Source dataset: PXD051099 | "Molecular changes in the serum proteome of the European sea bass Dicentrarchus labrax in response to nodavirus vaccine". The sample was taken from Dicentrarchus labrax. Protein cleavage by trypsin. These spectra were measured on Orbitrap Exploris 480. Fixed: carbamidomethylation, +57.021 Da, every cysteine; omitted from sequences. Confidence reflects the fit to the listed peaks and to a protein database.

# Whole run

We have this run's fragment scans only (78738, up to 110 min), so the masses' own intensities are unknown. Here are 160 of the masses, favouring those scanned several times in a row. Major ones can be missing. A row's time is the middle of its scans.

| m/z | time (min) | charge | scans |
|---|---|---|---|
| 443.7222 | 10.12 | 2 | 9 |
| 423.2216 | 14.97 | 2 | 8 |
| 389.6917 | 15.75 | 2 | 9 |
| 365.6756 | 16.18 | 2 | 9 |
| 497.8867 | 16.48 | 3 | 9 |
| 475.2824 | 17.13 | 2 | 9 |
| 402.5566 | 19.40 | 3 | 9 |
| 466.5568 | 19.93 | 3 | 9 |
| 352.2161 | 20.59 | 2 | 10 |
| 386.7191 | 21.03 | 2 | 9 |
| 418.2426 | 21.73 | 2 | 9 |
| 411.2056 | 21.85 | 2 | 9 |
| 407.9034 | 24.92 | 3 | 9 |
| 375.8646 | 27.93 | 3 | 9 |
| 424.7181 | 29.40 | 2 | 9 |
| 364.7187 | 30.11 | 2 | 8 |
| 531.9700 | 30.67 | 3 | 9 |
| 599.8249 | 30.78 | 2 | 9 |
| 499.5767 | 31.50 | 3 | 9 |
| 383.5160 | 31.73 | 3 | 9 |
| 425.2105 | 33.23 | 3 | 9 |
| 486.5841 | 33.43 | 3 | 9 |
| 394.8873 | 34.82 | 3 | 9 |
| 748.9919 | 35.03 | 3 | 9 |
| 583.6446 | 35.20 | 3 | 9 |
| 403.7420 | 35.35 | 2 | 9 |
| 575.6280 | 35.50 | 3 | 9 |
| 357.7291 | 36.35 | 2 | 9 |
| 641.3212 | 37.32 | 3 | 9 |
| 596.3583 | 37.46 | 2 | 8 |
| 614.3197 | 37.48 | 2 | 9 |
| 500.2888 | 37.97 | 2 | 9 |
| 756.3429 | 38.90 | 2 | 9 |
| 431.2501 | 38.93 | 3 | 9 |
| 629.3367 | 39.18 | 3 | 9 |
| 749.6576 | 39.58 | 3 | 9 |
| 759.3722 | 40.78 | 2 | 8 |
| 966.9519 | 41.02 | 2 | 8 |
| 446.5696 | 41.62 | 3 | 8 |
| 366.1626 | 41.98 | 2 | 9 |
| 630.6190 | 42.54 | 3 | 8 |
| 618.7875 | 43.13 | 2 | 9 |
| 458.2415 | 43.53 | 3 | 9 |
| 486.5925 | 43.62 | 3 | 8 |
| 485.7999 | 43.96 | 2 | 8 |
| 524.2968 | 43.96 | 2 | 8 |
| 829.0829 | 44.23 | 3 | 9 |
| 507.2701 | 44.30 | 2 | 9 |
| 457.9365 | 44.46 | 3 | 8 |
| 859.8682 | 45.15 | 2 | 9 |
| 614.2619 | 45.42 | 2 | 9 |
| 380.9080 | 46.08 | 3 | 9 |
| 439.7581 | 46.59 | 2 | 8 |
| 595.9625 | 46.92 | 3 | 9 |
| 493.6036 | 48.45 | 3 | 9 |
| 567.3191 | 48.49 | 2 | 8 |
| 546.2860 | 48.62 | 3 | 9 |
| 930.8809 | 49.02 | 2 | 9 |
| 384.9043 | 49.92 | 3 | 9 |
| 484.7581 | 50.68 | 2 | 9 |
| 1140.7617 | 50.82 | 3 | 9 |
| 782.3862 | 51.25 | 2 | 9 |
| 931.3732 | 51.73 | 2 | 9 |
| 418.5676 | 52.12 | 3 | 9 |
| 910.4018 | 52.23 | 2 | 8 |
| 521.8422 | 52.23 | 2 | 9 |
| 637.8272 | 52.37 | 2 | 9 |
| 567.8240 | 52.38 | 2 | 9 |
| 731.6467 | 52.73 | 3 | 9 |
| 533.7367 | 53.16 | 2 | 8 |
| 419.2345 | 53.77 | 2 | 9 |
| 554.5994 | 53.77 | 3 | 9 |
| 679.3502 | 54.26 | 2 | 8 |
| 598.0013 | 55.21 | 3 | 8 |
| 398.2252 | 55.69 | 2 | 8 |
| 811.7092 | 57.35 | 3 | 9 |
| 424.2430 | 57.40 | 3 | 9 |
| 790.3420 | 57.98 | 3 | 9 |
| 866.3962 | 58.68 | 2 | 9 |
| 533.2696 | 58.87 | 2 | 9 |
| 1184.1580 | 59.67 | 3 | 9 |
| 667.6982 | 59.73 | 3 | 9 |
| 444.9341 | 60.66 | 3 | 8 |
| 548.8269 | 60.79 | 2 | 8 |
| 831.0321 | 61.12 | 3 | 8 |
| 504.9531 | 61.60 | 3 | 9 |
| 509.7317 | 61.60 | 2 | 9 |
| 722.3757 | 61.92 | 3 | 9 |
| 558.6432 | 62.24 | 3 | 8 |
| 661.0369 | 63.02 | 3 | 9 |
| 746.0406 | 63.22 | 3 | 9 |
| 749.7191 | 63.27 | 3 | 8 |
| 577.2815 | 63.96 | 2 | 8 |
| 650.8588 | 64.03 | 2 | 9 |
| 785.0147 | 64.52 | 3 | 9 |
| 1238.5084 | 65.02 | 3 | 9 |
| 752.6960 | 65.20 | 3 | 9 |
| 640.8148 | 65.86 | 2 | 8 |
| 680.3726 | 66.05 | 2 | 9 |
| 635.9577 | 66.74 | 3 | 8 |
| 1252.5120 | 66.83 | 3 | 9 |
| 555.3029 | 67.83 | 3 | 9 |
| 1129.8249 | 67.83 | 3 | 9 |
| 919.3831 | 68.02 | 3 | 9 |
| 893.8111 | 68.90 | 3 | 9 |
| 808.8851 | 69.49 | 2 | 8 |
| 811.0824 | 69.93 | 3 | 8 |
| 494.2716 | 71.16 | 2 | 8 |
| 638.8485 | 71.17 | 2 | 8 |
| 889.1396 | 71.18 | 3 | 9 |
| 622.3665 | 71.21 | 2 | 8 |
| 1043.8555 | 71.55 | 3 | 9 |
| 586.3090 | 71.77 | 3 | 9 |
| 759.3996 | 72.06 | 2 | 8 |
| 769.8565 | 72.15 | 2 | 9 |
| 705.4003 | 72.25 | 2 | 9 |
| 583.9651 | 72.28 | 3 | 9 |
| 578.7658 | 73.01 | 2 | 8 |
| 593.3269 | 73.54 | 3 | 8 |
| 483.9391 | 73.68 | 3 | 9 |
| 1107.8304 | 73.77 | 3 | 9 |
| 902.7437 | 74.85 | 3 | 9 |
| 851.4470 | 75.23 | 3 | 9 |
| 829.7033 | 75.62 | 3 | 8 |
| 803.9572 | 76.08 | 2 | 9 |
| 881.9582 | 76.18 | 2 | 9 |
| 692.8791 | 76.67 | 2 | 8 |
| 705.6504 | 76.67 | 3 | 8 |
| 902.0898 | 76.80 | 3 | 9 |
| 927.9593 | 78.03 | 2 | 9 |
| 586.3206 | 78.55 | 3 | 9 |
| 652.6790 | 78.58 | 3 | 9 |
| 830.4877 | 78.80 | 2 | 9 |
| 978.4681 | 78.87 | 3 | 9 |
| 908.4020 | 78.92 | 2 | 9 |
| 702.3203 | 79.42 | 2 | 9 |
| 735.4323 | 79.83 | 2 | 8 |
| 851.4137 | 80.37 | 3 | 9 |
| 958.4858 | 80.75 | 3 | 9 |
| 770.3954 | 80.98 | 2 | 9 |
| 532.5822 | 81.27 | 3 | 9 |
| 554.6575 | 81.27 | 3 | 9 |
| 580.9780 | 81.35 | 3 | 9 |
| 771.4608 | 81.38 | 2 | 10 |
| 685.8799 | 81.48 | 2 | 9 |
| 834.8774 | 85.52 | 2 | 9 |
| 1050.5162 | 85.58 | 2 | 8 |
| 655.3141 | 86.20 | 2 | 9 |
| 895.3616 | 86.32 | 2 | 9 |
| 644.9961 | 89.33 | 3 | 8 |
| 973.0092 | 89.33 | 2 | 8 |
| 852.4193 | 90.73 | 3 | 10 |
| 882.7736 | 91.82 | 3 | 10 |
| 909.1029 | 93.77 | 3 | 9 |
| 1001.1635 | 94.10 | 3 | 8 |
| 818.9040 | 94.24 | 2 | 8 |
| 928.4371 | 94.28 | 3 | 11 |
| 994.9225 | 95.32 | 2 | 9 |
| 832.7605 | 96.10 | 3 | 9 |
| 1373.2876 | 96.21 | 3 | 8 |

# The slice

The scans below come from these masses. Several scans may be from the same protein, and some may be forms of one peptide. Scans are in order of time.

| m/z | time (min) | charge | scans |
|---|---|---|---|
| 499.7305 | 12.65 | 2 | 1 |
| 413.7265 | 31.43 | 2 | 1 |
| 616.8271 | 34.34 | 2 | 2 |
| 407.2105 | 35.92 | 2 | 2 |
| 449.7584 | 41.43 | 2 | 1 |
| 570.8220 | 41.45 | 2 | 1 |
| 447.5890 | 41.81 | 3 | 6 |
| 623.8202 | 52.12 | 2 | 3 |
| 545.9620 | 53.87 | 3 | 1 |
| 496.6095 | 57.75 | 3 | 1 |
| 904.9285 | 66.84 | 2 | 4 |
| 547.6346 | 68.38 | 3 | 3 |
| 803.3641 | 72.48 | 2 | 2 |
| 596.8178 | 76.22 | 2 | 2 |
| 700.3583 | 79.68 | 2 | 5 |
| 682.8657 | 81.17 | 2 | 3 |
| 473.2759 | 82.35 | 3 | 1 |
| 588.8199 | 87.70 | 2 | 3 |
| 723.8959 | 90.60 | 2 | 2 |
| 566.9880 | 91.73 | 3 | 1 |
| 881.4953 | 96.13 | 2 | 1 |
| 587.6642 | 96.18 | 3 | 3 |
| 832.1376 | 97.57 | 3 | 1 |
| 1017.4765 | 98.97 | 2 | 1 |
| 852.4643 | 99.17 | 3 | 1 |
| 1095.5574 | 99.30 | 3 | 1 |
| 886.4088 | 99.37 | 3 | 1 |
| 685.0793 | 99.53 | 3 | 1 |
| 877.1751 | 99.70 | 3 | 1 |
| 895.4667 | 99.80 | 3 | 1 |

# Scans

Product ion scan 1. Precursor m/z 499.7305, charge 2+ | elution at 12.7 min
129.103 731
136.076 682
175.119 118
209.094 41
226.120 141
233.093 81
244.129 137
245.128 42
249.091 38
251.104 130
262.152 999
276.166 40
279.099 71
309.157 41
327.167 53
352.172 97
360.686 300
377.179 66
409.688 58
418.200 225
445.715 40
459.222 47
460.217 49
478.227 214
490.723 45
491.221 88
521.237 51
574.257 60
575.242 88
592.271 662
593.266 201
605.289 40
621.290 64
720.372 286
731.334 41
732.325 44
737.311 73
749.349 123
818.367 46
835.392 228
Peptide call: YDKNTDSR (confident, 99%)
Source protein: Vitellogenin domain-containing protein (apobb.1, A0A8C4GX89)
What each peak is: Y immonium at 136.076; y1 at 175.119; internal-DK at 244.129; y2-NH3 at 245.128; a2 at 251.104; y2 at 262.152; b2 at 279.099; y6-NH3²⁺ at 352.172; y6²⁺ at 360.686; y3 at 377.179; y7-NH3²⁺ at 409.688; y7²⁺ at 418.200; internal-DKNT at 459.222; y4-H2O at 460.217; y4 at 478.227; precursor-H2O²⁺ at 490.723; precursor-NH3²⁺ at 491.221; b4 at 521.237; y5-H2O at 574.257; y5-NH3 at 575.242; y5 at 592.271; y6 at 720.372; b6 at 737.311; y7-NH3 at 818.367; y7 at 835.392

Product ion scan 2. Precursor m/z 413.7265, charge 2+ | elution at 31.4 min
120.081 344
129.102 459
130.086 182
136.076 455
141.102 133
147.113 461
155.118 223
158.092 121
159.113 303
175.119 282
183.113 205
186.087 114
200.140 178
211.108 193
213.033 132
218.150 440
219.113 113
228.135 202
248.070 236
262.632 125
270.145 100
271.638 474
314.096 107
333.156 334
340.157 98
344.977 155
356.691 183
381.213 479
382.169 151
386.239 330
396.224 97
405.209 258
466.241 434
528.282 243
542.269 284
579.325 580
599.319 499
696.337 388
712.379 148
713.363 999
Peptide call: INAFYAK (confident, 99%)
Source protein: Vitellogenin domain-containing protein (apobb.1, A0A8C4GX89)
What each peak is: F immonium at 120.081; y1-H2O at 129.102; y1-NH3 at 130.086; Y immonium at 136.076; y1 at 147.113; internal-NA-CO at 158.092; internal-NA at 186.087; a2 at 200.140; b2-NH3 at 211.108; y2 at 218.150; internal-AF at 219.113; b2 at 228.135; internal-NAF at 333.156; y3 at 381.213; precursor-NH3²⁺ at 405.209; y4 at 528.282; y5 at 599.319; y6-NH3 at 696.337; y6 at 713.363

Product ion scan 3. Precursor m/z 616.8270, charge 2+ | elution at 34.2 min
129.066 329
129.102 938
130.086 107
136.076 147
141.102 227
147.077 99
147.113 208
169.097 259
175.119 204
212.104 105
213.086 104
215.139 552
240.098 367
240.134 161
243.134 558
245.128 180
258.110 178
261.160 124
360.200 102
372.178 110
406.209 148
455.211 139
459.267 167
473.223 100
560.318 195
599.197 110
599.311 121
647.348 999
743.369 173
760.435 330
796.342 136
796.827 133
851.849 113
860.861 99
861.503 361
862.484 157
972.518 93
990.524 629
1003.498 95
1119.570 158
Peptide call: IEETISTVANR (confident, 99%)
Source protein: Vitellogenin domain-containing protein (apobb.1, A0A8C4GX89)
What each peak is: y1 at 175.119; a2 at 215.139; b2 at 243.134; y3 at 360.200; b3 at 372.178; b4-H2O at 455.211; y4 at 459.267; b4 at 473.223; y5 at 560.318; y6 at 647.348; y7 at 760.435; y9-H2O at 972.518; y9 at 990.524; y10 at 1119.570

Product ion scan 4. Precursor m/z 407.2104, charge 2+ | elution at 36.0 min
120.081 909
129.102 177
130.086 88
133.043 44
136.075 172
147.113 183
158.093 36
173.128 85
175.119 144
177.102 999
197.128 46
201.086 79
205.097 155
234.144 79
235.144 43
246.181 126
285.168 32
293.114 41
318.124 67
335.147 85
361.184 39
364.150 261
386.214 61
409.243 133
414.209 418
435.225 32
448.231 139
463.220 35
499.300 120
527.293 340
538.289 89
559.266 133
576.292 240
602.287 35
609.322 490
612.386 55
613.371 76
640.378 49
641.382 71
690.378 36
Peptide call: GFAEYVK (confident, 98%)
Source protein: Vitellogenin domain-containing protein (apobb.1, A0A8C4GX89)
What each peak is: F immonium at 120.081; y1-H2O at 129.102; y1-NH3 at 130.086; Y immonium at 136.075; y1 at 147.113; a2 at 177.102; internal-AE at 201.086; b2 at 205.097; y2 at 246.181; internal-EY at 293.114; internal-AEY at 364.150; y3 at 409.243; internal-AEYV at 463.220; y4 at 538.289; y5 at 609.322

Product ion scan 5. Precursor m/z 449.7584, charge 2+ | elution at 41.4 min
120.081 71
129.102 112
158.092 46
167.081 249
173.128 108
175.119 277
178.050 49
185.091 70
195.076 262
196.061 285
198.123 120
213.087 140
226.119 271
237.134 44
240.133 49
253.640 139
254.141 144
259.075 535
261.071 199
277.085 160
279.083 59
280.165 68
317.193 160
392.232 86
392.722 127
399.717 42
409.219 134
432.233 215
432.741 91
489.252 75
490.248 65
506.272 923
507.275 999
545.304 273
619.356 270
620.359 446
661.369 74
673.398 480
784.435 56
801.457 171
Peptide call: PQKLDAAR (confident, 99%)
Source protein: Vitellogenin domain-containing protein (apobb.1, A0A8C4GX89)
What each peak is: y1-NH3 at 158.092; y1 at 175.119; a2 at 198.123; b2 at 226.119; y3 at 317.193; y7-NH3²⁺ at 392.722; y5 at 545.304; y6 at 673.398; y7-NH3 at 784.435; y7 at 801.457

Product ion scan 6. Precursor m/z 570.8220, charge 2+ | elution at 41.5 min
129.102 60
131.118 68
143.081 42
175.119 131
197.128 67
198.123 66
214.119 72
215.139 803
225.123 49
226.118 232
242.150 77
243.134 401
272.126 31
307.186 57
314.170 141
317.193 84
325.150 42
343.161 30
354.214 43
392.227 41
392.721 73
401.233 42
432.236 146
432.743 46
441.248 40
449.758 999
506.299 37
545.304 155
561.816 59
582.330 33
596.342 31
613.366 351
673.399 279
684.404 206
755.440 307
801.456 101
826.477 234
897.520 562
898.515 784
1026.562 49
Relative to scan 5, the neutral mass is about 242.13 Da heavier. Shared peaks include scan 5's y1, y3, y5, y6 and y7.
Peptide call: EIPQKLDAAR (confident, 99%)
Source protein: Vitellogenin domain-containing protein (apobb.1, A0A8C4GX89)
What each peak is: internal-AA at 143.081; y1 at 175.119; internal-PQ-CO at 198.123; a2 at 215.139; b2-H2O at 225.123; internal-PQ at 226.118; b2 at 243.134; y3 at 317.193; internal-PQK at 354.214; y7-H2O²⁺ at 392.227; y7-NH3²⁺ at 392.721; y7²⁺ at 401.233; y8-NH3²⁺ at 441.248; y8²⁺ at 449.758; y9²⁺ at 506.299; y5 at 545.304; precursor-H2O²⁺ at 561.816; b5 at 596.342; y6 at 673.399; y7 at 801.456; y8 at 898.515

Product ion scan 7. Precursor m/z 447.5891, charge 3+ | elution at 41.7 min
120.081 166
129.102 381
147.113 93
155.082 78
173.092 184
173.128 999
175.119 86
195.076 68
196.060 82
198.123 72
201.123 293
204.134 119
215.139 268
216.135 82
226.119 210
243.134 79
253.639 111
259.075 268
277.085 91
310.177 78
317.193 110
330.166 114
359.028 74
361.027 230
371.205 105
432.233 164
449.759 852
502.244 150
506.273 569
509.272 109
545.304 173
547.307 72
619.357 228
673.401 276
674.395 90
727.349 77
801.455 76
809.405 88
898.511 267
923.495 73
Against scan 6, the neutral mass is about 200.12 Da heavier. Shared peaks include that scan's y1, y3, y5, y6, y7, y8 and y8²⁺.
Peptide call: SLEIPQKLDAAR (confident, 99%)
Source protein: Vitellogenin domain-containing protein (apobb.1, A0A8C4GX89)
What each peak is: a2 at 173.128; y1 at 175.119; internal-PQ-CO at 198.123; b2 at 201.123; internal-LE-CO at 215.139; internal-PQ at 226.119; internal-LE at 243.134; y3 at 317.193; b3 at 330.166; y8²⁺ at 449.759; y5 at 545.304; y6 at 673.401; y7 at 801.455; y8 at 898.511

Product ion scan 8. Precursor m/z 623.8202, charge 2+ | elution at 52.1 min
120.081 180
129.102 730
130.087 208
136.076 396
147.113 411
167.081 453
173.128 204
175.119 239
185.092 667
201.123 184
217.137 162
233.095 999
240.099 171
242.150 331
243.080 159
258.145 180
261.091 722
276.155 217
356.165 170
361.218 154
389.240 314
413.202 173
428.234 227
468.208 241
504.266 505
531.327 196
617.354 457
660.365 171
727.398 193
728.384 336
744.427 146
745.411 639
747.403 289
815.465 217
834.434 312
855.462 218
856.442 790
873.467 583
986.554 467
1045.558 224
Peptide call: EMIQQIDLEK (confident, 99%)
Source protein: Vitellogenin domain-containing protein (apobb.1, A0A8C4GX89)
What each peak is: y1-H2O at 129.102; y1-NH3 at 130.087; y1 at 147.113; a2 at 233.095; internal-IQ at 242.150; b2-H2O at 243.080; y2-H2O at 258.145; b2 at 261.091; y2 at 276.155; b3-H2O at 356.165; y3 at 389.240; y7-H2O²⁺ at 428.234; y4 at 504.266; y5 at 617.354; y6-H2O at 727.398; y6-NH3 at 728.384; y6 at 745.411; y7-H2O at 855.462; y7-NH3 at 856.442; y7 at 873.467; y8 at 986.554

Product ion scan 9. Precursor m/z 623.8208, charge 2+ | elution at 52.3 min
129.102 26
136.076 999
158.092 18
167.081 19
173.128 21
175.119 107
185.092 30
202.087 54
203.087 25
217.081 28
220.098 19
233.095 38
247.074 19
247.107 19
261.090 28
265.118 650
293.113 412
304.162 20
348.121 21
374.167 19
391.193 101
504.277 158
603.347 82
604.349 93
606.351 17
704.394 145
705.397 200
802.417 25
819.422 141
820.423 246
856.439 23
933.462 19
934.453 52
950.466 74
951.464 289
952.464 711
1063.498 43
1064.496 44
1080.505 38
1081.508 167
Peptide call: EMIQQIDLEK (tentative, 45%); alternatively KLCRSNPSER (doubtful, 20%)
Source protein: Vitellogenin domain-containing protein (apobb.1, A0A8C4GX89), if the peptide is right
What each peak is (best match): y1-H2O at 129.102; a2 at 233.095; b2 at 261.090; b3 at 374.167; y7-NH3 at 856.439

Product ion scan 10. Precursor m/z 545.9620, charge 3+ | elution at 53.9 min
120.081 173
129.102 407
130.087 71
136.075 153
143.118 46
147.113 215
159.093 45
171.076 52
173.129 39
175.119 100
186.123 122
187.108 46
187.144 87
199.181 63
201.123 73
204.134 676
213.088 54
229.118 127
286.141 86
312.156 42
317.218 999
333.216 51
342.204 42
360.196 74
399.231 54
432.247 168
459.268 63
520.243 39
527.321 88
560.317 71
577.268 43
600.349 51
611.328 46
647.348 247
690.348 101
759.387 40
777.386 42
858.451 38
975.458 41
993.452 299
Compared with scan 3, the neutral mass is about 403.22 Da heavier. The peaks in common include that scan's y1, y3, y4, y5 and y6.
Peptide call: QFKIEETISTVANR (fairly confident, 85%)
Source protein: Vitellogenin domain-containing protein (apobb.1, A0A8C4GX89)
What each peak is: F immonium at 120.081; y1 at 175.119; y3 at 360.196; y4 at 459.268; y5 at 560.317; y6 at 647.348

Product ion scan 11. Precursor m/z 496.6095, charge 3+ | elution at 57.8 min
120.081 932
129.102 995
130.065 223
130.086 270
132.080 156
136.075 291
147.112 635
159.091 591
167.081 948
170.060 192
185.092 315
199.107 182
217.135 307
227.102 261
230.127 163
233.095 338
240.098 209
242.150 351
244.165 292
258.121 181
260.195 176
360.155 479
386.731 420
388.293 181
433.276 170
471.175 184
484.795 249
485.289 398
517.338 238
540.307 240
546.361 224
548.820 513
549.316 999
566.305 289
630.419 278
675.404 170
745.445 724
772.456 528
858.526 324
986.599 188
Relative to scan 8, the neutral mass is about 241.18 Da heavier. The peaks in common include scan 8's y1. Shifted by that mass: that scan's y2 to 517.338 (y4 here), y3 to 630.419 (y5 here), y4 to 745.445 (y6 here), y5 to 858.526 (y7 here), y6 to 986.599 (y8 here).
Peptide call: EMIQQIDLEKLK (confident, 99%)
Source protein: Vitellogenin domain-containing protein (apobb.1, A0A8C4GX89)
What each peak is: y1-H2O at 129.102; y1-NH3 at 130.086; y1 at 147.112; a2 at 233.095; y2 at 260.195; y3 at 388.293; y8-H2O²⁺ at 484.795; y8-NH3²⁺ at 485.289; y4 at 517.338; y9-H2O²⁺ at 548.820; y9-NH3²⁺ at 549.316; y5 at 630.419; y6 at 745.445; y7 at 858.526; y8 at 986.599

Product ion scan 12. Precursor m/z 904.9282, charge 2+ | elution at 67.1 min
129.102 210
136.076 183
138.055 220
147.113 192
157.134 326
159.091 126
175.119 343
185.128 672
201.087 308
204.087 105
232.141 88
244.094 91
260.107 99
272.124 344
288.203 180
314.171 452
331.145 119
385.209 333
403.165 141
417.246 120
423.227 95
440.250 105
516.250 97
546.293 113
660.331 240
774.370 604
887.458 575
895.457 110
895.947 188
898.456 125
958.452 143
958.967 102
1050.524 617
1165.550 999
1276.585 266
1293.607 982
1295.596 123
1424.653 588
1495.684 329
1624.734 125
Peptide call: IAEAMQDYLNNEEIR (confident, 99%)
Source protein: Vitellogenin domain-containing protein (apobb.1, A0A8C4GX89)
What each peak is: Y immonium at 136.076; a2 at 157.134; y1 at 175.119; b2 at 185.128; internal-AE at 201.087; internal-QD at 244.094; internal-MQ at 260.107; internal-AEA at 272.124; y2 at 288.203; b3 at 314.171; internal-AMQ at 331.145; b4 at 385.209; internal-AEAM at 403.165; y3 at 417.246; b5 at 516.250; y4 at 546.293; y5 at 660.331; y6 at 774.370; y7 at 887.458; y8 at 1050.524; y9 at 1165.550; y10-NH3 at 1276.585; y10 at 1293.607; y11 at 1424.653; y12 at 1495.684; y13 at 1624.734

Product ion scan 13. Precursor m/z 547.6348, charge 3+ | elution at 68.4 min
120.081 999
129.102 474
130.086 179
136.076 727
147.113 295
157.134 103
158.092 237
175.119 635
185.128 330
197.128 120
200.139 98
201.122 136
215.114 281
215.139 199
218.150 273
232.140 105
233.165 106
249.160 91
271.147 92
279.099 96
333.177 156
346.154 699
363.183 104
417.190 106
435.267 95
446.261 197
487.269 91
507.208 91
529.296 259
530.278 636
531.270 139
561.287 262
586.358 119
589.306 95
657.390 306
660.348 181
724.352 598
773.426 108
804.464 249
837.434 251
Peptide call: LKGSSIAFLYDIDAK (confident, 99%)
Source protein: Vitellogenin domain-containing protein (apobb.1, A0A8C4GX89)
What each peak is: F immonium at 120.081; y1-H2O at 129.102; y1-NH3 at 130.086; Y immonium at 136.076; y1 at 147.113; internal-IA-CO at 157.134; internal-IA at 185.128; y2-H2O at 200.139; y2-NH3 at 201.122; y2 at 218.150; internal-YD at 279.099; y3 at 333.177; y4 at 446.261; internal-YDID at 507.208; y5 at 561.287; b6 at 586.358; b7 at 657.390; y6 at 724.352; b8 at 804.464; y7 at 837.434

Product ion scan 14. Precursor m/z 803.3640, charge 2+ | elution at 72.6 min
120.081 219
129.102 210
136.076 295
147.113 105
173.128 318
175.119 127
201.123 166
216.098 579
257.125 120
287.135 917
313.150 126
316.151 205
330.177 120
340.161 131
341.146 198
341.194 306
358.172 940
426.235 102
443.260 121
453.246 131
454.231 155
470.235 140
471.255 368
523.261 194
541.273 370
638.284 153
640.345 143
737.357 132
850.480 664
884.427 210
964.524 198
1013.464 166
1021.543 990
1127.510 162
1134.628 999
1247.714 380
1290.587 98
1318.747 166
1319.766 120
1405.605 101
Peptide call: SLDYNEFVDYANR (confident, 99%)
Source protein: Vitellogenin domain-containing protein (apobb.1, A0A8C4GX89)
What each peak is: F immonium at 120.081; Y immonium at 136.076; a2 at 173.128; y1 at 175.119; b2 at 201.123; b3 at 316.151; y4 at 523.261; y5 at 638.284; y6 at 737.357; y7 at 884.427; y8 at 1013.464; y9 at 1127.510; y11 at 1405.605

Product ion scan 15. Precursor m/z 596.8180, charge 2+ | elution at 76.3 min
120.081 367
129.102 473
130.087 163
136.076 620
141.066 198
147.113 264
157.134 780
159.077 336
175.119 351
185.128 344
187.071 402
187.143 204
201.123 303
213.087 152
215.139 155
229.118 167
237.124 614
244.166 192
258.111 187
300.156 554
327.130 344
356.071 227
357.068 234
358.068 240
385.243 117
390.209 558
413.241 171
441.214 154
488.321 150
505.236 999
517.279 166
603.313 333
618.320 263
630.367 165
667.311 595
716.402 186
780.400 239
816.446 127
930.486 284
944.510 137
Peptide call: ALDILPEFM(ox)K (confident, 99%)
Source protein: Vitellogenin domain-containing protein (apobb.1, A0A8C4GX89)
What each peak is: F immonium at 120.081; y1-H2O at 129.102; y1-NH3 at 130.087; y1 at 147.113; a2 at 157.134; b2 at 185.128; b3 at 300.156; a4 at 385.243; b4 at 413.241; y3 at 441.214; y5-CH4SO at 603.313; y5 at 667.311; y6-CH4SO at 716.402; y6 at 780.400; y8-CH4SO at 944.510
Likely also present: TYNWLLCPK, charge 2, m/z 597.80; its peaks: y2 at 244.166; y4 at 517.279; y5 at 630.367; y6 at 816.446; y7 at 930.486

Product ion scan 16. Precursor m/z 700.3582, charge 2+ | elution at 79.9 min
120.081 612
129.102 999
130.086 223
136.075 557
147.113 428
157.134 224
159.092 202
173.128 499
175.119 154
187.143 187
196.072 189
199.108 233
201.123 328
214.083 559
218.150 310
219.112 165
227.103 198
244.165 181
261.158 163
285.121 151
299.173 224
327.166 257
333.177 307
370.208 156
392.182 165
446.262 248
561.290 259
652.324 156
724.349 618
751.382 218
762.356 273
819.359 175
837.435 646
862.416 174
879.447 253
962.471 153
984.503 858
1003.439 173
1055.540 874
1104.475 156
Compared with scan 13, this peptide measures about 241.18 Da lighter. Recurring here: scan 13's y1, y2, y3, y4, y5, y6 and y7.
Peptide call: GSSIAFLYDIDAK (confident, 99%)
Source protein: Vitellogenin domain-containing protein (apobb.1, A0A8C4GX89)
What each peak is: F immonium at 120.081; y1-H2O at 129.102; y1-NH3 at 130.086; Y immonium at 136.075; y1 at 147.113; y2-NH3 at 201.123; b3-H2O at 214.083; y2 at 218.150; internal-AF at 219.112; internal-FL at 261.158; b4-H2O at 327.166; y3 at 333.177; internal-LYD at 392.182; y4 at 446.262; y5 at 561.290; y6 at 724.349; y7 at 837.435; y8 at 984.503; y9 at 1055.540

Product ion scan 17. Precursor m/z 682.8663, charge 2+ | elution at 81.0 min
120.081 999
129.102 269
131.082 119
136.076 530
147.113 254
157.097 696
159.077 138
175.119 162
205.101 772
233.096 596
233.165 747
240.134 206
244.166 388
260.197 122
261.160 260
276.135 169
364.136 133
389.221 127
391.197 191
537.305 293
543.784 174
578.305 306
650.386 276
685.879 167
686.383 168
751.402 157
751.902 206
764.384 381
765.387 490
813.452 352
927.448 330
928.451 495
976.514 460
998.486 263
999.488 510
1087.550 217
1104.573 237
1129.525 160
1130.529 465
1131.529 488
Peptide call: LFQYYINYLK (confident, 99%)
Source protein: Vitellogenin domain-containing protein (apobb.1, A0A8C4GX89)
What each peak is: F immonium at 120.081; y1-H2O at 129.102; Y immonium at 136.076; y1 at 147.113; a2 at 233.165; y2 at 260.197; b2 at 261.160; b3 at 389.221; internal-YIN at 391.197; y4 at 537.305; y5 at 650.386; y6 at 813.452; y7 at 976.514; y8-NH3 at 1087.550; y8 at 1104.573
Likely also present: TMMAYWANFAR, charge 2, m/z 681.31; its peaks: y1 at 175.119; b2 at 233.096; b3 at 364.136; y5 at 578.305; y6 at 764.384; y7 at 927.448; y8 at 998.486; y9 at 1129.525

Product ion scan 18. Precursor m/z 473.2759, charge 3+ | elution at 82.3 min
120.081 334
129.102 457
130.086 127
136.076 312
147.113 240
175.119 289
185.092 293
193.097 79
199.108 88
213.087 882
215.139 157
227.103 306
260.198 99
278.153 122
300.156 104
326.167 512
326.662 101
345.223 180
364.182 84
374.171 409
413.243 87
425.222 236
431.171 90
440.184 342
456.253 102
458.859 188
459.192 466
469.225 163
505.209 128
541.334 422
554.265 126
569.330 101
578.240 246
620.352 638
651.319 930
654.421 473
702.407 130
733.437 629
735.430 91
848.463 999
Peptide call: LKALDILPEFMK (confident, 99%)
Source protein: Vitellogenin domain-containing protein (apobb.1, A0A8C4GX89)
What each peak is: F immonium at 120.081; y1-H2O at 129.102; y1-NH3 at 130.086; y1 at 147.113; y2 at 278.153; internal-ALD at 300.156; y5²⁺ at 326.167; internal-PEF at 374.171; internal-ALDI at 413.243; y3 at 425.222; internal-PEFM at 505.209; b5 at 541.334; y4 at 554.265; y5 at 651.319; b6 at 654.421

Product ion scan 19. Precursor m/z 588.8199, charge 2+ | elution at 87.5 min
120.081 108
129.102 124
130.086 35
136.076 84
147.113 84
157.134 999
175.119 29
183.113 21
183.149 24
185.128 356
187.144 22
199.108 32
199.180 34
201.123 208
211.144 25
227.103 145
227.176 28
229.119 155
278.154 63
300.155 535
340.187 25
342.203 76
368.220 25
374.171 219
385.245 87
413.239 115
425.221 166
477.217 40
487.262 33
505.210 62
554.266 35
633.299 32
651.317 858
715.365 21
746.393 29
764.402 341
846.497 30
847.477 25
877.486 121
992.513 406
Against scan 15, this peptide measures about 16.00 Da lighter. The peaks in common include that scan's b2, b3, b4 and y1. Moved by the same mass: scan 15's y3 to 425.221, y5 to 651.317, y6 to 764.402.
Peptide call: ALDILPEFMK (confident, 99%)
Source protein: Vitellogenin domain-containing protein (apobb.1, A0A8C4GX89)
What each peak is: F immonium at 120.081; y1-H2O at 129.102; y1-NH3 at 130.086; y1 at 147.113; a2 at 157.134; internal-LP-CO at 183.149; b2 at 185.128; internal-PE-CO at 199.108; internal-IL-CO at 199.180; internal-LD-CO at 201.123; internal-LP at 211.144; internal-PE at 227.103; internal-IL at 227.176; internal-LD at 229.119; y2 at 278.154; b3 at 300.155; internal-LPE at 340.187; internal-LDI at 342.203; internal-PEF at 374.171; a4 at 385.245; b4 at 413.239; y3 at 425.221; internal-PEFM at 505.210; y4 at 554.266; y5 at 651.317; y6-H2O at 746.393; y6 at 764.402; y7 at 877.486; y8 at 992.513

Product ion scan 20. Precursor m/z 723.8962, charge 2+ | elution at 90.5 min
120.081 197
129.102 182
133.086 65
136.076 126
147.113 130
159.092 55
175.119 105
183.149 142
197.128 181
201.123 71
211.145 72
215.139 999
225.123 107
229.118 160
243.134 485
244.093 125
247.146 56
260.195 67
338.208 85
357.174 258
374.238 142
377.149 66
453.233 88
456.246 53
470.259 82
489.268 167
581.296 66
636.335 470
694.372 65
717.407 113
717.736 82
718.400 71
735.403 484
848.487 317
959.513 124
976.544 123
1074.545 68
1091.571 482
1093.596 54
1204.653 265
Peptide call: EIIDQLVFDNLK (confident, 99%)
Source protein: Vitellogenin domain-containing protein (apobb.1, A0A8C4GX89)
What each peak is: F immonium at 120.081; y1-H2O at 129.102; y1 at 147.113; internal-ID-CO at 201.123; a2 at 215.139; b2-H2O at 225.123; internal-ID at 229.118; b2 at 243.134; internal-DQ at 244.093; internal-VF at 247.146; y2 at 260.195; b3-H2O at 338.208; internal-IDQ at 357.174; y3 at 374.238; b4-H2O at 453.233; internal-DQLV at 456.246; internal-IIDQ at 470.259; y4 at 489.268; b5-H2O at 581.296; y5 at 636.335; b6-H2O at 694.372; y6 at 735.403; y7 at 848.487; y8-NH3 at 959.513; y8 at 976.544; y9-NH3 at 1074.545; y9 at 1091.571; y10 at 1204.653

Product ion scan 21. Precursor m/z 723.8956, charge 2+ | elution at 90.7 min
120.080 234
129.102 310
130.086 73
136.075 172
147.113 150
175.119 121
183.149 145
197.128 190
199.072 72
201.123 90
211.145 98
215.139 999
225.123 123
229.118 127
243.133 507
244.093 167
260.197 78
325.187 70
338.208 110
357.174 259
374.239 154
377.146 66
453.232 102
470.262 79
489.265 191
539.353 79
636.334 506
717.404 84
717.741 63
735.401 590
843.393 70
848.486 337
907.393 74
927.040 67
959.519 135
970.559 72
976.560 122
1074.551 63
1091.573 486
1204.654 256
Same precursor as scan 20 and at about the same time. Recurring here: that scan's y2, y3, y4, y5, y6, y7, y9 and y10.
Peptide call: EIIDQLVFDNLK (confident, 99%)
Source protein: Vitellogenin domain-containing protein (apobb.1, A0A8C4GX89)
What each peak is: F immonium at 120.080; y1-H2O at 129.102; y1-NH3 at 130.086; y1 at 147.113; internal-ID-CO at 201.123; a2 at 215.139; b2-H2O at 225.123; internal-ID at 229.118; b2 at 243.133; internal-DQ at 244.093; y2 at 260.197; b3-H2O at 338.208; internal-IDQ at 357.174; y3 at 374.239; internal-FDN at 377.146; b4-H2O at 453.232; internal-IIDQ at 470.262; y4 at 489.265; y5 at 636.334; y6 at 735.401; y7 at 848.486; y8-NH3 at 959.519; y9-NH3 at 1074.551; y9 at 1091.573; y10 at 1204.654

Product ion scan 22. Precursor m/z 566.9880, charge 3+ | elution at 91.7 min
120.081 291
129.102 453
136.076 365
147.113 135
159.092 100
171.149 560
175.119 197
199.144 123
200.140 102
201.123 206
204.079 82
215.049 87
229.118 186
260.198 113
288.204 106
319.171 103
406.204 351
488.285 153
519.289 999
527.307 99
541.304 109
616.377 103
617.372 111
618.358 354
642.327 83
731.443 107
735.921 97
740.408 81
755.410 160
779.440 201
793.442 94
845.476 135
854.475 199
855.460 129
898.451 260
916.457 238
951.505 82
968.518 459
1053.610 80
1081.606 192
Peptide call: LDAARDLVNLVLSSGR (confident, 99%)
Source protein: Vitellogenin domain-containing protein (apobb.1, A0A8C4GX89)
What each peak is: y1 at 175.119; a2 at 201.123; b2 at 229.118; y3 at 319.171; y4 at 406.204; y5 at 519.289; b10²⁺ at 541.304; y6 at 618.358; b6 at 642.327; y7 at 731.443; y14²⁺ at 735.921; b7 at 755.410; y15²⁺ at 793.442; y8 at 845.476; b8 at 854.475; b9-NH3 at 951.505; b9 at 968.518; a10 at 1053.610; b10 at 1081.606

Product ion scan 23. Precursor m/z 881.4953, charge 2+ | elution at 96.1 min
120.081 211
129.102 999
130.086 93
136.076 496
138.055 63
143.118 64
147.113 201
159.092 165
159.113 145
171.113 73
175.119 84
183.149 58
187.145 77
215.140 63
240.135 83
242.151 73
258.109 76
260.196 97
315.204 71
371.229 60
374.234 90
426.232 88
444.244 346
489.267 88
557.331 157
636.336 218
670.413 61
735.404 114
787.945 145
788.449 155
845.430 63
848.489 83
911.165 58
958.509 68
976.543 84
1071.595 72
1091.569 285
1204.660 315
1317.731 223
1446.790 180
Peptide call: SVKEIIDQLVFDNLK via the M+1 peak (confident, 99%)
Source protein: Vitellogenin domain-containing protein (apobb.1, A0A8C4GX89)
What each peak is: F immonium at 120.081; y1-H2O at 129.102; y1-NH3 at 130.086; y1 at 147.113; a2 at 159.113; internal-QL at 242.151; y2 at 260.196; b3 at 315.204; internal-KEI at 371.229; b4-H2O at 426.232; b4 at 444.244; y4 at 489.267; b5 at 557.331; y5 at 636.336; b6 at 670.413; y6 at 735.404; y13²⁺ at 787.945; y13²⁺+i at 788.449; y7 at 848.489; y8 at 976.543; y9 at 1091.569; y10 at 1204.660; y11 at 1317.731; y12 at 1446.790

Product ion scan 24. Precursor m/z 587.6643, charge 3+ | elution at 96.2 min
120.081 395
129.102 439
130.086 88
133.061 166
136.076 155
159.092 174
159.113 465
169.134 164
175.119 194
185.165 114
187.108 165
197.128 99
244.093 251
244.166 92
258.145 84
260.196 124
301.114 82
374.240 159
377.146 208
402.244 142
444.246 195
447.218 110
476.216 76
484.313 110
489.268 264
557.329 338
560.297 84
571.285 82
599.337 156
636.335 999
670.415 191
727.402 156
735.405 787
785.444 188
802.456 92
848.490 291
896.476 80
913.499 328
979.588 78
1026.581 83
Against scan 20, the neutral mass is about 314.19 Da heavier. Recurring here: scan 20's y2, y3, y4, y5, y6 and y7. Moved by the same mass: that scan's b2 to 557.329 (b5 here).
Peptide call: SVKEIIDQLVFDNLK (confident, 99%)
Source protein: Vitellogenin domain-containing protein (apobb.1, A0A8C4GX89)
What each peak is: F immonium at 120.081; y1-H2O at 129.102; y1-NH3 at 130.086; a2 at 159.113; b2 at 187.108; internal-DQ at 244.093; internal-KE at 258.145; y2 at 260.196; y3 at 374.240; internal-FDN at 377.146; b4 at 444.246; internal-VFDN at 476.216; internal-KEII at 484.313; y4 at 489.268; b5 at 557.329; y5 at 636.335; b6 at 670.415; y6 at 735.405; b7 at 785.444; y7 at 848.490; b8-NH3 at 896.476; b8 at 913.499; b9 at 1026.581

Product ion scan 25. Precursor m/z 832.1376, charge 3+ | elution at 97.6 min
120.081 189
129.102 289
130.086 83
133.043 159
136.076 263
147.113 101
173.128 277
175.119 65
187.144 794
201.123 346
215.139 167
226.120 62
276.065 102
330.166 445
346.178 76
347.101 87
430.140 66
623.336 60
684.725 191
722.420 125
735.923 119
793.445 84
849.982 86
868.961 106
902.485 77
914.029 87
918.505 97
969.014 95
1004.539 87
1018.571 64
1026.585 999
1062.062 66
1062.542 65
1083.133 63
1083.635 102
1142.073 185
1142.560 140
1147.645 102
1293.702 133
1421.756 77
Against scan 22, the neutral mass is about 795.45 Da heavier. Recurring here: that scan's y1, y14²⁺ and y15²⁺.
Peptide call: SLEIPQKLDAARDLVNLVLSSGR (fairly confident, 90%)
Source protein: Vitellogenin domain-containing protein (apobb.1, A0A8C4GX89)
What each peak is: a2 at 173.128; y1 at 175.119; b2 at 201.123; b3 at 330.166; y20³⁺ at 722.420; y14²⁺ at 735.923; y15²⁺ at 793.445; y16²⁺ at 849.982; y17²⁺ at 914.029; y19²⁺ at 1026.585; y20²⁺ at 1083.133; y20²⁺+i at 1083.635; y21²⁺ at 1147.645

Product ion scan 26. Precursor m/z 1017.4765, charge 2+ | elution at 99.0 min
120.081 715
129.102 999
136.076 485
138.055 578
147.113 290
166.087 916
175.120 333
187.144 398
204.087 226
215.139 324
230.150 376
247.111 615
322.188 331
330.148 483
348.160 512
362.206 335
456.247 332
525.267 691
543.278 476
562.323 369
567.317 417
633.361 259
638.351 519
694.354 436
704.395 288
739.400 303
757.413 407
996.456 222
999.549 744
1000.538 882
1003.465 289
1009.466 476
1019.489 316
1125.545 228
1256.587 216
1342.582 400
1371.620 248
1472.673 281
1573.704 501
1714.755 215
Peptide call: VM(ox)TITTDMFNNMVEMIK (confident, 99%)
Source protein: Vitellogenin domain-containing protein (apobb.1, A0A8C4GX89)
What each peak is: F immonium at 120.081; y1-H2O at 129.102; y1 at 147.113; b2 at 247.111; b3-H2O at 330.148; b3 at 348.160; y9 at 1125.545; y10 at 1256.587; y11 at 1371.620; y12 at 1472.673; y13 at 1573.704

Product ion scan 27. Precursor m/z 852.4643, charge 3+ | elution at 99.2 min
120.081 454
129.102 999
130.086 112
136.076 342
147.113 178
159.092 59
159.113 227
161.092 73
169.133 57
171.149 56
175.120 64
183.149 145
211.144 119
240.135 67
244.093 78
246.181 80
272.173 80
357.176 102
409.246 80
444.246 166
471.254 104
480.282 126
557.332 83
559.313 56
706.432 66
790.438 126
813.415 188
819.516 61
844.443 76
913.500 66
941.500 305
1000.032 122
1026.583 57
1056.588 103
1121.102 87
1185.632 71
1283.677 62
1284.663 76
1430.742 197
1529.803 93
Relative to scan 24, the neutral mass is about 794.40 Da heavier. Recurring here: that scan's b4, b5, b8 and b9. Shifted by that mass: that scan's y4 to 1283.677 (y11 here), y5 to 1430.742 (y12 here), y6 to 1529.803 (y13 here).
Peptide call: SVKEIIDQLVFDNLKGFAEYVK (confident, 98%)
Source protein: Vitellogenin domain-containing protein (apobb.1, A0A8C4GX89)
What each peak is: F immonium at 120.081; y1-H2O at 129.102; y1-NH3 at 130.086; Y immonium at 136.076; y1 at 147.113; a2 at 159.113; internal-DQ at 244.093; y2 at 246.181; internal-IDQ at 357.176; y3 at 409.246; b4 at 444.246; y8²⁺ at 471.254; b5 at 557.332; y7 at 813.415; b8 at 913.500; y8 at 941.500; y17²⁺ at 1000.032; b9 at 1026.583; y18²⁺ at 1056.588; y19²⁺ at 1121.102; y11 at 1283.677; y12 at 1430.742; y13 at 1529.803

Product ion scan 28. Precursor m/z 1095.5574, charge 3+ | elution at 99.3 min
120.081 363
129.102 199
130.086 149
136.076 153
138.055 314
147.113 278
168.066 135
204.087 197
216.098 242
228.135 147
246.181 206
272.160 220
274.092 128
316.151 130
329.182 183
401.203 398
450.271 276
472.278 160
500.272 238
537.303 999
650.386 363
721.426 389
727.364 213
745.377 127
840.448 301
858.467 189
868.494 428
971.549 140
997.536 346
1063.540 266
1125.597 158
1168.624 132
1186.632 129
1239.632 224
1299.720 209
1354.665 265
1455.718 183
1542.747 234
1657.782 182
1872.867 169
Peptide call: TGIEVSGTILTNILNTDSTDNQEFAISGFVK (confident, 99%)
Source protein: Vitellogenin domain-containing protein (apobb.1, A0A8C4GX89)
What each peak is: F immonium at 120.081; y1-H2O at 129.102; y1-NH3 at 130.086; y1 at 147.113; internal-TN at 216.098; internal-NI at 228.135; y2 at 246.181; b3 at 272.160; internal-EVS at 316.151; internal-LTN at 329.182; b4 at 401.203; y4 at 450.271; a5 at 472.278; b5 at 500.272; y5 at 537.303; y6 at 650.386; y7 at 721.426; b8-H2O at 727.364; b8 at 745.377; b9-H2O at 840.448; y8 at 868.494; b10 at 971.549; y9 at 997.536; y10 at 1125.597; b12-H2O at 1168.624; b12 at 1186.632; y11 at 1239.632; b13 at 1299.720; y12 at 1354.665; y13 at 1455.718; y14 at 1542.747; y15 at 1657.782; y17 at 1872.867

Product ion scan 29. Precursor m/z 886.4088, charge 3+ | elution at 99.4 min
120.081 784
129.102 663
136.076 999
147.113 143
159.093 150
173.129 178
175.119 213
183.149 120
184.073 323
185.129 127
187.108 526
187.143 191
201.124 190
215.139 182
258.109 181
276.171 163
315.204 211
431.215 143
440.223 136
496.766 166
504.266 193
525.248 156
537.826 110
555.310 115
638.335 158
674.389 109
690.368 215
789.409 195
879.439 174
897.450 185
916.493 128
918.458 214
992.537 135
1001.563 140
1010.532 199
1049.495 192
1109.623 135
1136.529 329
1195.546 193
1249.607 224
Peptide call: QYFSDFTQEYVISMEDVEASLR (fairly confident, 90%)
Source protein: Vitellogenin domain-containing protein (apobb.1, A0A8C4GX89)
What each peak is: F immonium at 120.081; Y immonium at 136.076; y1 at 175.119; y9²⁺ at 525.248; y6 at 674.389; y7 at 789.409; y8 at 918.458; y9 at 1049.495; y10 at 1136.529; y11 at 1249.607

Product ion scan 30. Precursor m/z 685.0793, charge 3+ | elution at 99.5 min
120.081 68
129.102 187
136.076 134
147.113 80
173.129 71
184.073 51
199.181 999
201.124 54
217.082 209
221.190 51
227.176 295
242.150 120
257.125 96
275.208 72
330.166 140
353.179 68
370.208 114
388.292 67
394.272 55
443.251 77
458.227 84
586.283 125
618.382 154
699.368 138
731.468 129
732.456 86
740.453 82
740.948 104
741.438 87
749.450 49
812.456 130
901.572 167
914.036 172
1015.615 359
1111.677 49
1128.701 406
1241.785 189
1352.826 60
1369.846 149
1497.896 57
Peptide call: IISEIQQIINGLITELKK (confident, 99%)
Source protein: Vitellogenin domain-containing protein (apobb.1, A0A8C4GX89)
What each peak is: y1-H2O at 129.102; y1 at 147.113; internal-IS-CO at 173.129; a2 at 199.181; internal-IS at 201.124; internal-SE at 217.082; b2 at 227.176; internal-IQ at 242.150; internal-QQ at 257.125; y2 at 275.208; internal-ISE at 330.166; internal-IQQ at 370.208; y3 at 388.292; b4 at 443.251; internal-SEIQ at 458.227; y5 at 618.382; y6 at 731.468; y13-H2O²⁺ at 740.453; y13-NH3²⁺ at 740.948; y13²⁺ at 749.450; b7 at 812.456; y8 at 901.572; y16²⁺ at 914.036; y9 at 1015.615; y10-NH3 at 1111.677; y10 at 1128.701; y11 at 1241.785; y12-NH3 at 1352.826; y12 at 1369.846; y13 at 1497.896

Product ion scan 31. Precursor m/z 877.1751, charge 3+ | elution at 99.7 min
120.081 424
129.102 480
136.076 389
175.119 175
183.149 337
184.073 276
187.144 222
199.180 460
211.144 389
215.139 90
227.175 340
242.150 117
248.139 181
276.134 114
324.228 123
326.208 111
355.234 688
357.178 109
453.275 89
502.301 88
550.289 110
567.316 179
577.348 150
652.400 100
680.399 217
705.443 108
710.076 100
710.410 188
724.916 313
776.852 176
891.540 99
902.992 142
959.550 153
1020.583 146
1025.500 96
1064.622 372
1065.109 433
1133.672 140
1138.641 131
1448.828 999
Peptide call: IIQFPLIENLPAFLESVKGFVVR (confident, 99%)
Source protein: Vitellogenin domain-containing protein (apobb.1, A0A8C4GX89)
What each peak is: F immonium at 120.081; y1 at 175.119; internal-PL-CO at 183.149; a2 at 199.180; internal-PL at 211.144; b2 at 227.175; internal-IQ at 242.150; internal-QF-CO at 248.139; internal-QF at 276.134; internal-PLI at 324.228; b3 at 355.234; internal-IEN at 357.178; b4 at 502.301; internal-PLIEN at 567.316; y5 at 577.348; internal-PLIENL at 680.399; y6 at 705.443; y13²⁺ at 724.916; y8 at 891.540; y16²⁺ at 902.992; y17²⁺ at 959.550; y9 at 1020.583; y19²⁺ at 1064.622; y10 at 1133.672; y13 at 1448.828

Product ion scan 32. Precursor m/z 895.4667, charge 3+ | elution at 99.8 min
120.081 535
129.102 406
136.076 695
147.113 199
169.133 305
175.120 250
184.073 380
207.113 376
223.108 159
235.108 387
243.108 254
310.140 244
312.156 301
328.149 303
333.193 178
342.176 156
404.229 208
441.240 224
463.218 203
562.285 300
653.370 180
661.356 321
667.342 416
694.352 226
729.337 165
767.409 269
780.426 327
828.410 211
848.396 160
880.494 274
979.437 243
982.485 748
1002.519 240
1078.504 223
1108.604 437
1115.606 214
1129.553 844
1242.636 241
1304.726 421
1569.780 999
Peptide call: AYIDVVVNQIPTEIFSDITEYVR (confident, 99%)
Source protein: Vitellogenin domain-containing protein (apobb.1, A0A8C4GX89)
What each peak is: F immonium at 120.081; Y immonium at 136.076; y1 at 175.120; a2 at 207.113; b2 at 235.108; internal-NQ at 243.108; internal-PTE-H2O at 310.140; internal-PTE at 328.149; internal-VNQ at 342.176; b4 at 463.218; b5 at 562.285; b6 at 661.356; y5 at 667.342; y6 at 780.426; y8 at 982.485; b9 at 1002.519; b10 at 1115.606; y9 at 1129.553; y10 at 1242.636; y13 at 1569.780

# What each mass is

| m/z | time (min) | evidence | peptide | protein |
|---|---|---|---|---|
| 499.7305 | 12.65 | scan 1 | YDKNTDSR | apobb.1 |
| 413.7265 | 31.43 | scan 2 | INAFYAK | apobb.1 |
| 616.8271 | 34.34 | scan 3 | IEETISTVANR | apobb.1 |
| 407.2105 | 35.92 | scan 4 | GFAEYVK | apobb.1 |
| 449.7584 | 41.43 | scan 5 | PQKLDAAR | apobb.1 |
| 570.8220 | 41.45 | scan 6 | EIPQKLDAAR | apobb.1 |
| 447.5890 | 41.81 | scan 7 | SLEIPQKLDAAR | apobb.1 |
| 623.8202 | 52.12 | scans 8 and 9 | EMIQQIDLEK | apobb.1 |
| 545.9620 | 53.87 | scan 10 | QFKIEETISTVANR | apobb.1 |
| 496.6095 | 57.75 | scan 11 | EMIQQIDLEKLK | apobb.1 |
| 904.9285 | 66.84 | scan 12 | IAEAMQDYLNNEEIR | apobb.1 |
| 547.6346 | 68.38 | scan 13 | LKGSSIAFLYDIDAK | apobb.1 |
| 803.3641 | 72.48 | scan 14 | SLDYNEFVDYANR | apobb.1 |
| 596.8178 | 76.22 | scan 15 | ALDILPEFM(ox)K | apobb.1 |
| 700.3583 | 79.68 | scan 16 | GSSIAFLYDIDAK | apobb.1 |
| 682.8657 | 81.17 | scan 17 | LFQYYINYLK | apobb.1 |
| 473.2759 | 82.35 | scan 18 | LKALDILPEFMK | apobb.1 |
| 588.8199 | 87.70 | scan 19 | ALDILPEFMK | apobb.1 |
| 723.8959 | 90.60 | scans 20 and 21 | EIIDQLVFDNLK | apobb.1 |
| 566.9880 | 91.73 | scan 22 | LDAARDLVNLVLSSGR | apobb.1 |
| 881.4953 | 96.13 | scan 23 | SVKEIIDQLVFDNLK via the M+1 peak | apobb.1 |
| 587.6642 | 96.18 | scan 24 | SVKEIIDQLVFDNLK | apobb.1 |
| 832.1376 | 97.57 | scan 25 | SLEIPQKLDAARDLVNLVLSSGR | apobb.1 |
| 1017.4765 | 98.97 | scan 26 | VM(ox)TITTDMFNNMVEMIK | apobb.1 |
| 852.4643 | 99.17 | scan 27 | SVKEIIDQLVFDNLKGFAEYVK | apobb.1 |
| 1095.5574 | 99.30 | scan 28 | TGIEVSGTILTNILNTDSTDNQEFAISGFVK | apobb.1 |
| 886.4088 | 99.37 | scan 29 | QYFSDFTQEYVISMEDVEASLR | apobb.1 |
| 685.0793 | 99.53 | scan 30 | IISEIQQIINGLITELKK | apobb.1 |
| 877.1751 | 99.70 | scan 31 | IIQFPLIENLPAFLESVKGFVVR | apobb.1 |
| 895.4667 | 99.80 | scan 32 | AYIDVVVNQIPTEIFSDITEYVR | apobb.1 |

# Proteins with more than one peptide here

- Scans 1, 2, 3, 4, 5, 6, 7, 8, 10, 11, 12, 13, 14, 15, 16, 17, 18, 19, 20, 21, 22, 23, 24, 25, 26, 27, 28, 29, 30, 31 and 32: 28 peptides of Vitellogenin domain-containing protein (apobb.1, A0A8C4GX89). These scans cover residues 1899-1975, 2003-2024, 2091-2115, 2156-2178, 2190-2196, 2223-2258, 2282-2294, 2309-2331, 2348-2369, 2395-2411 and 2419-2436 of its 3807 residues. Scan 9 may belong here too.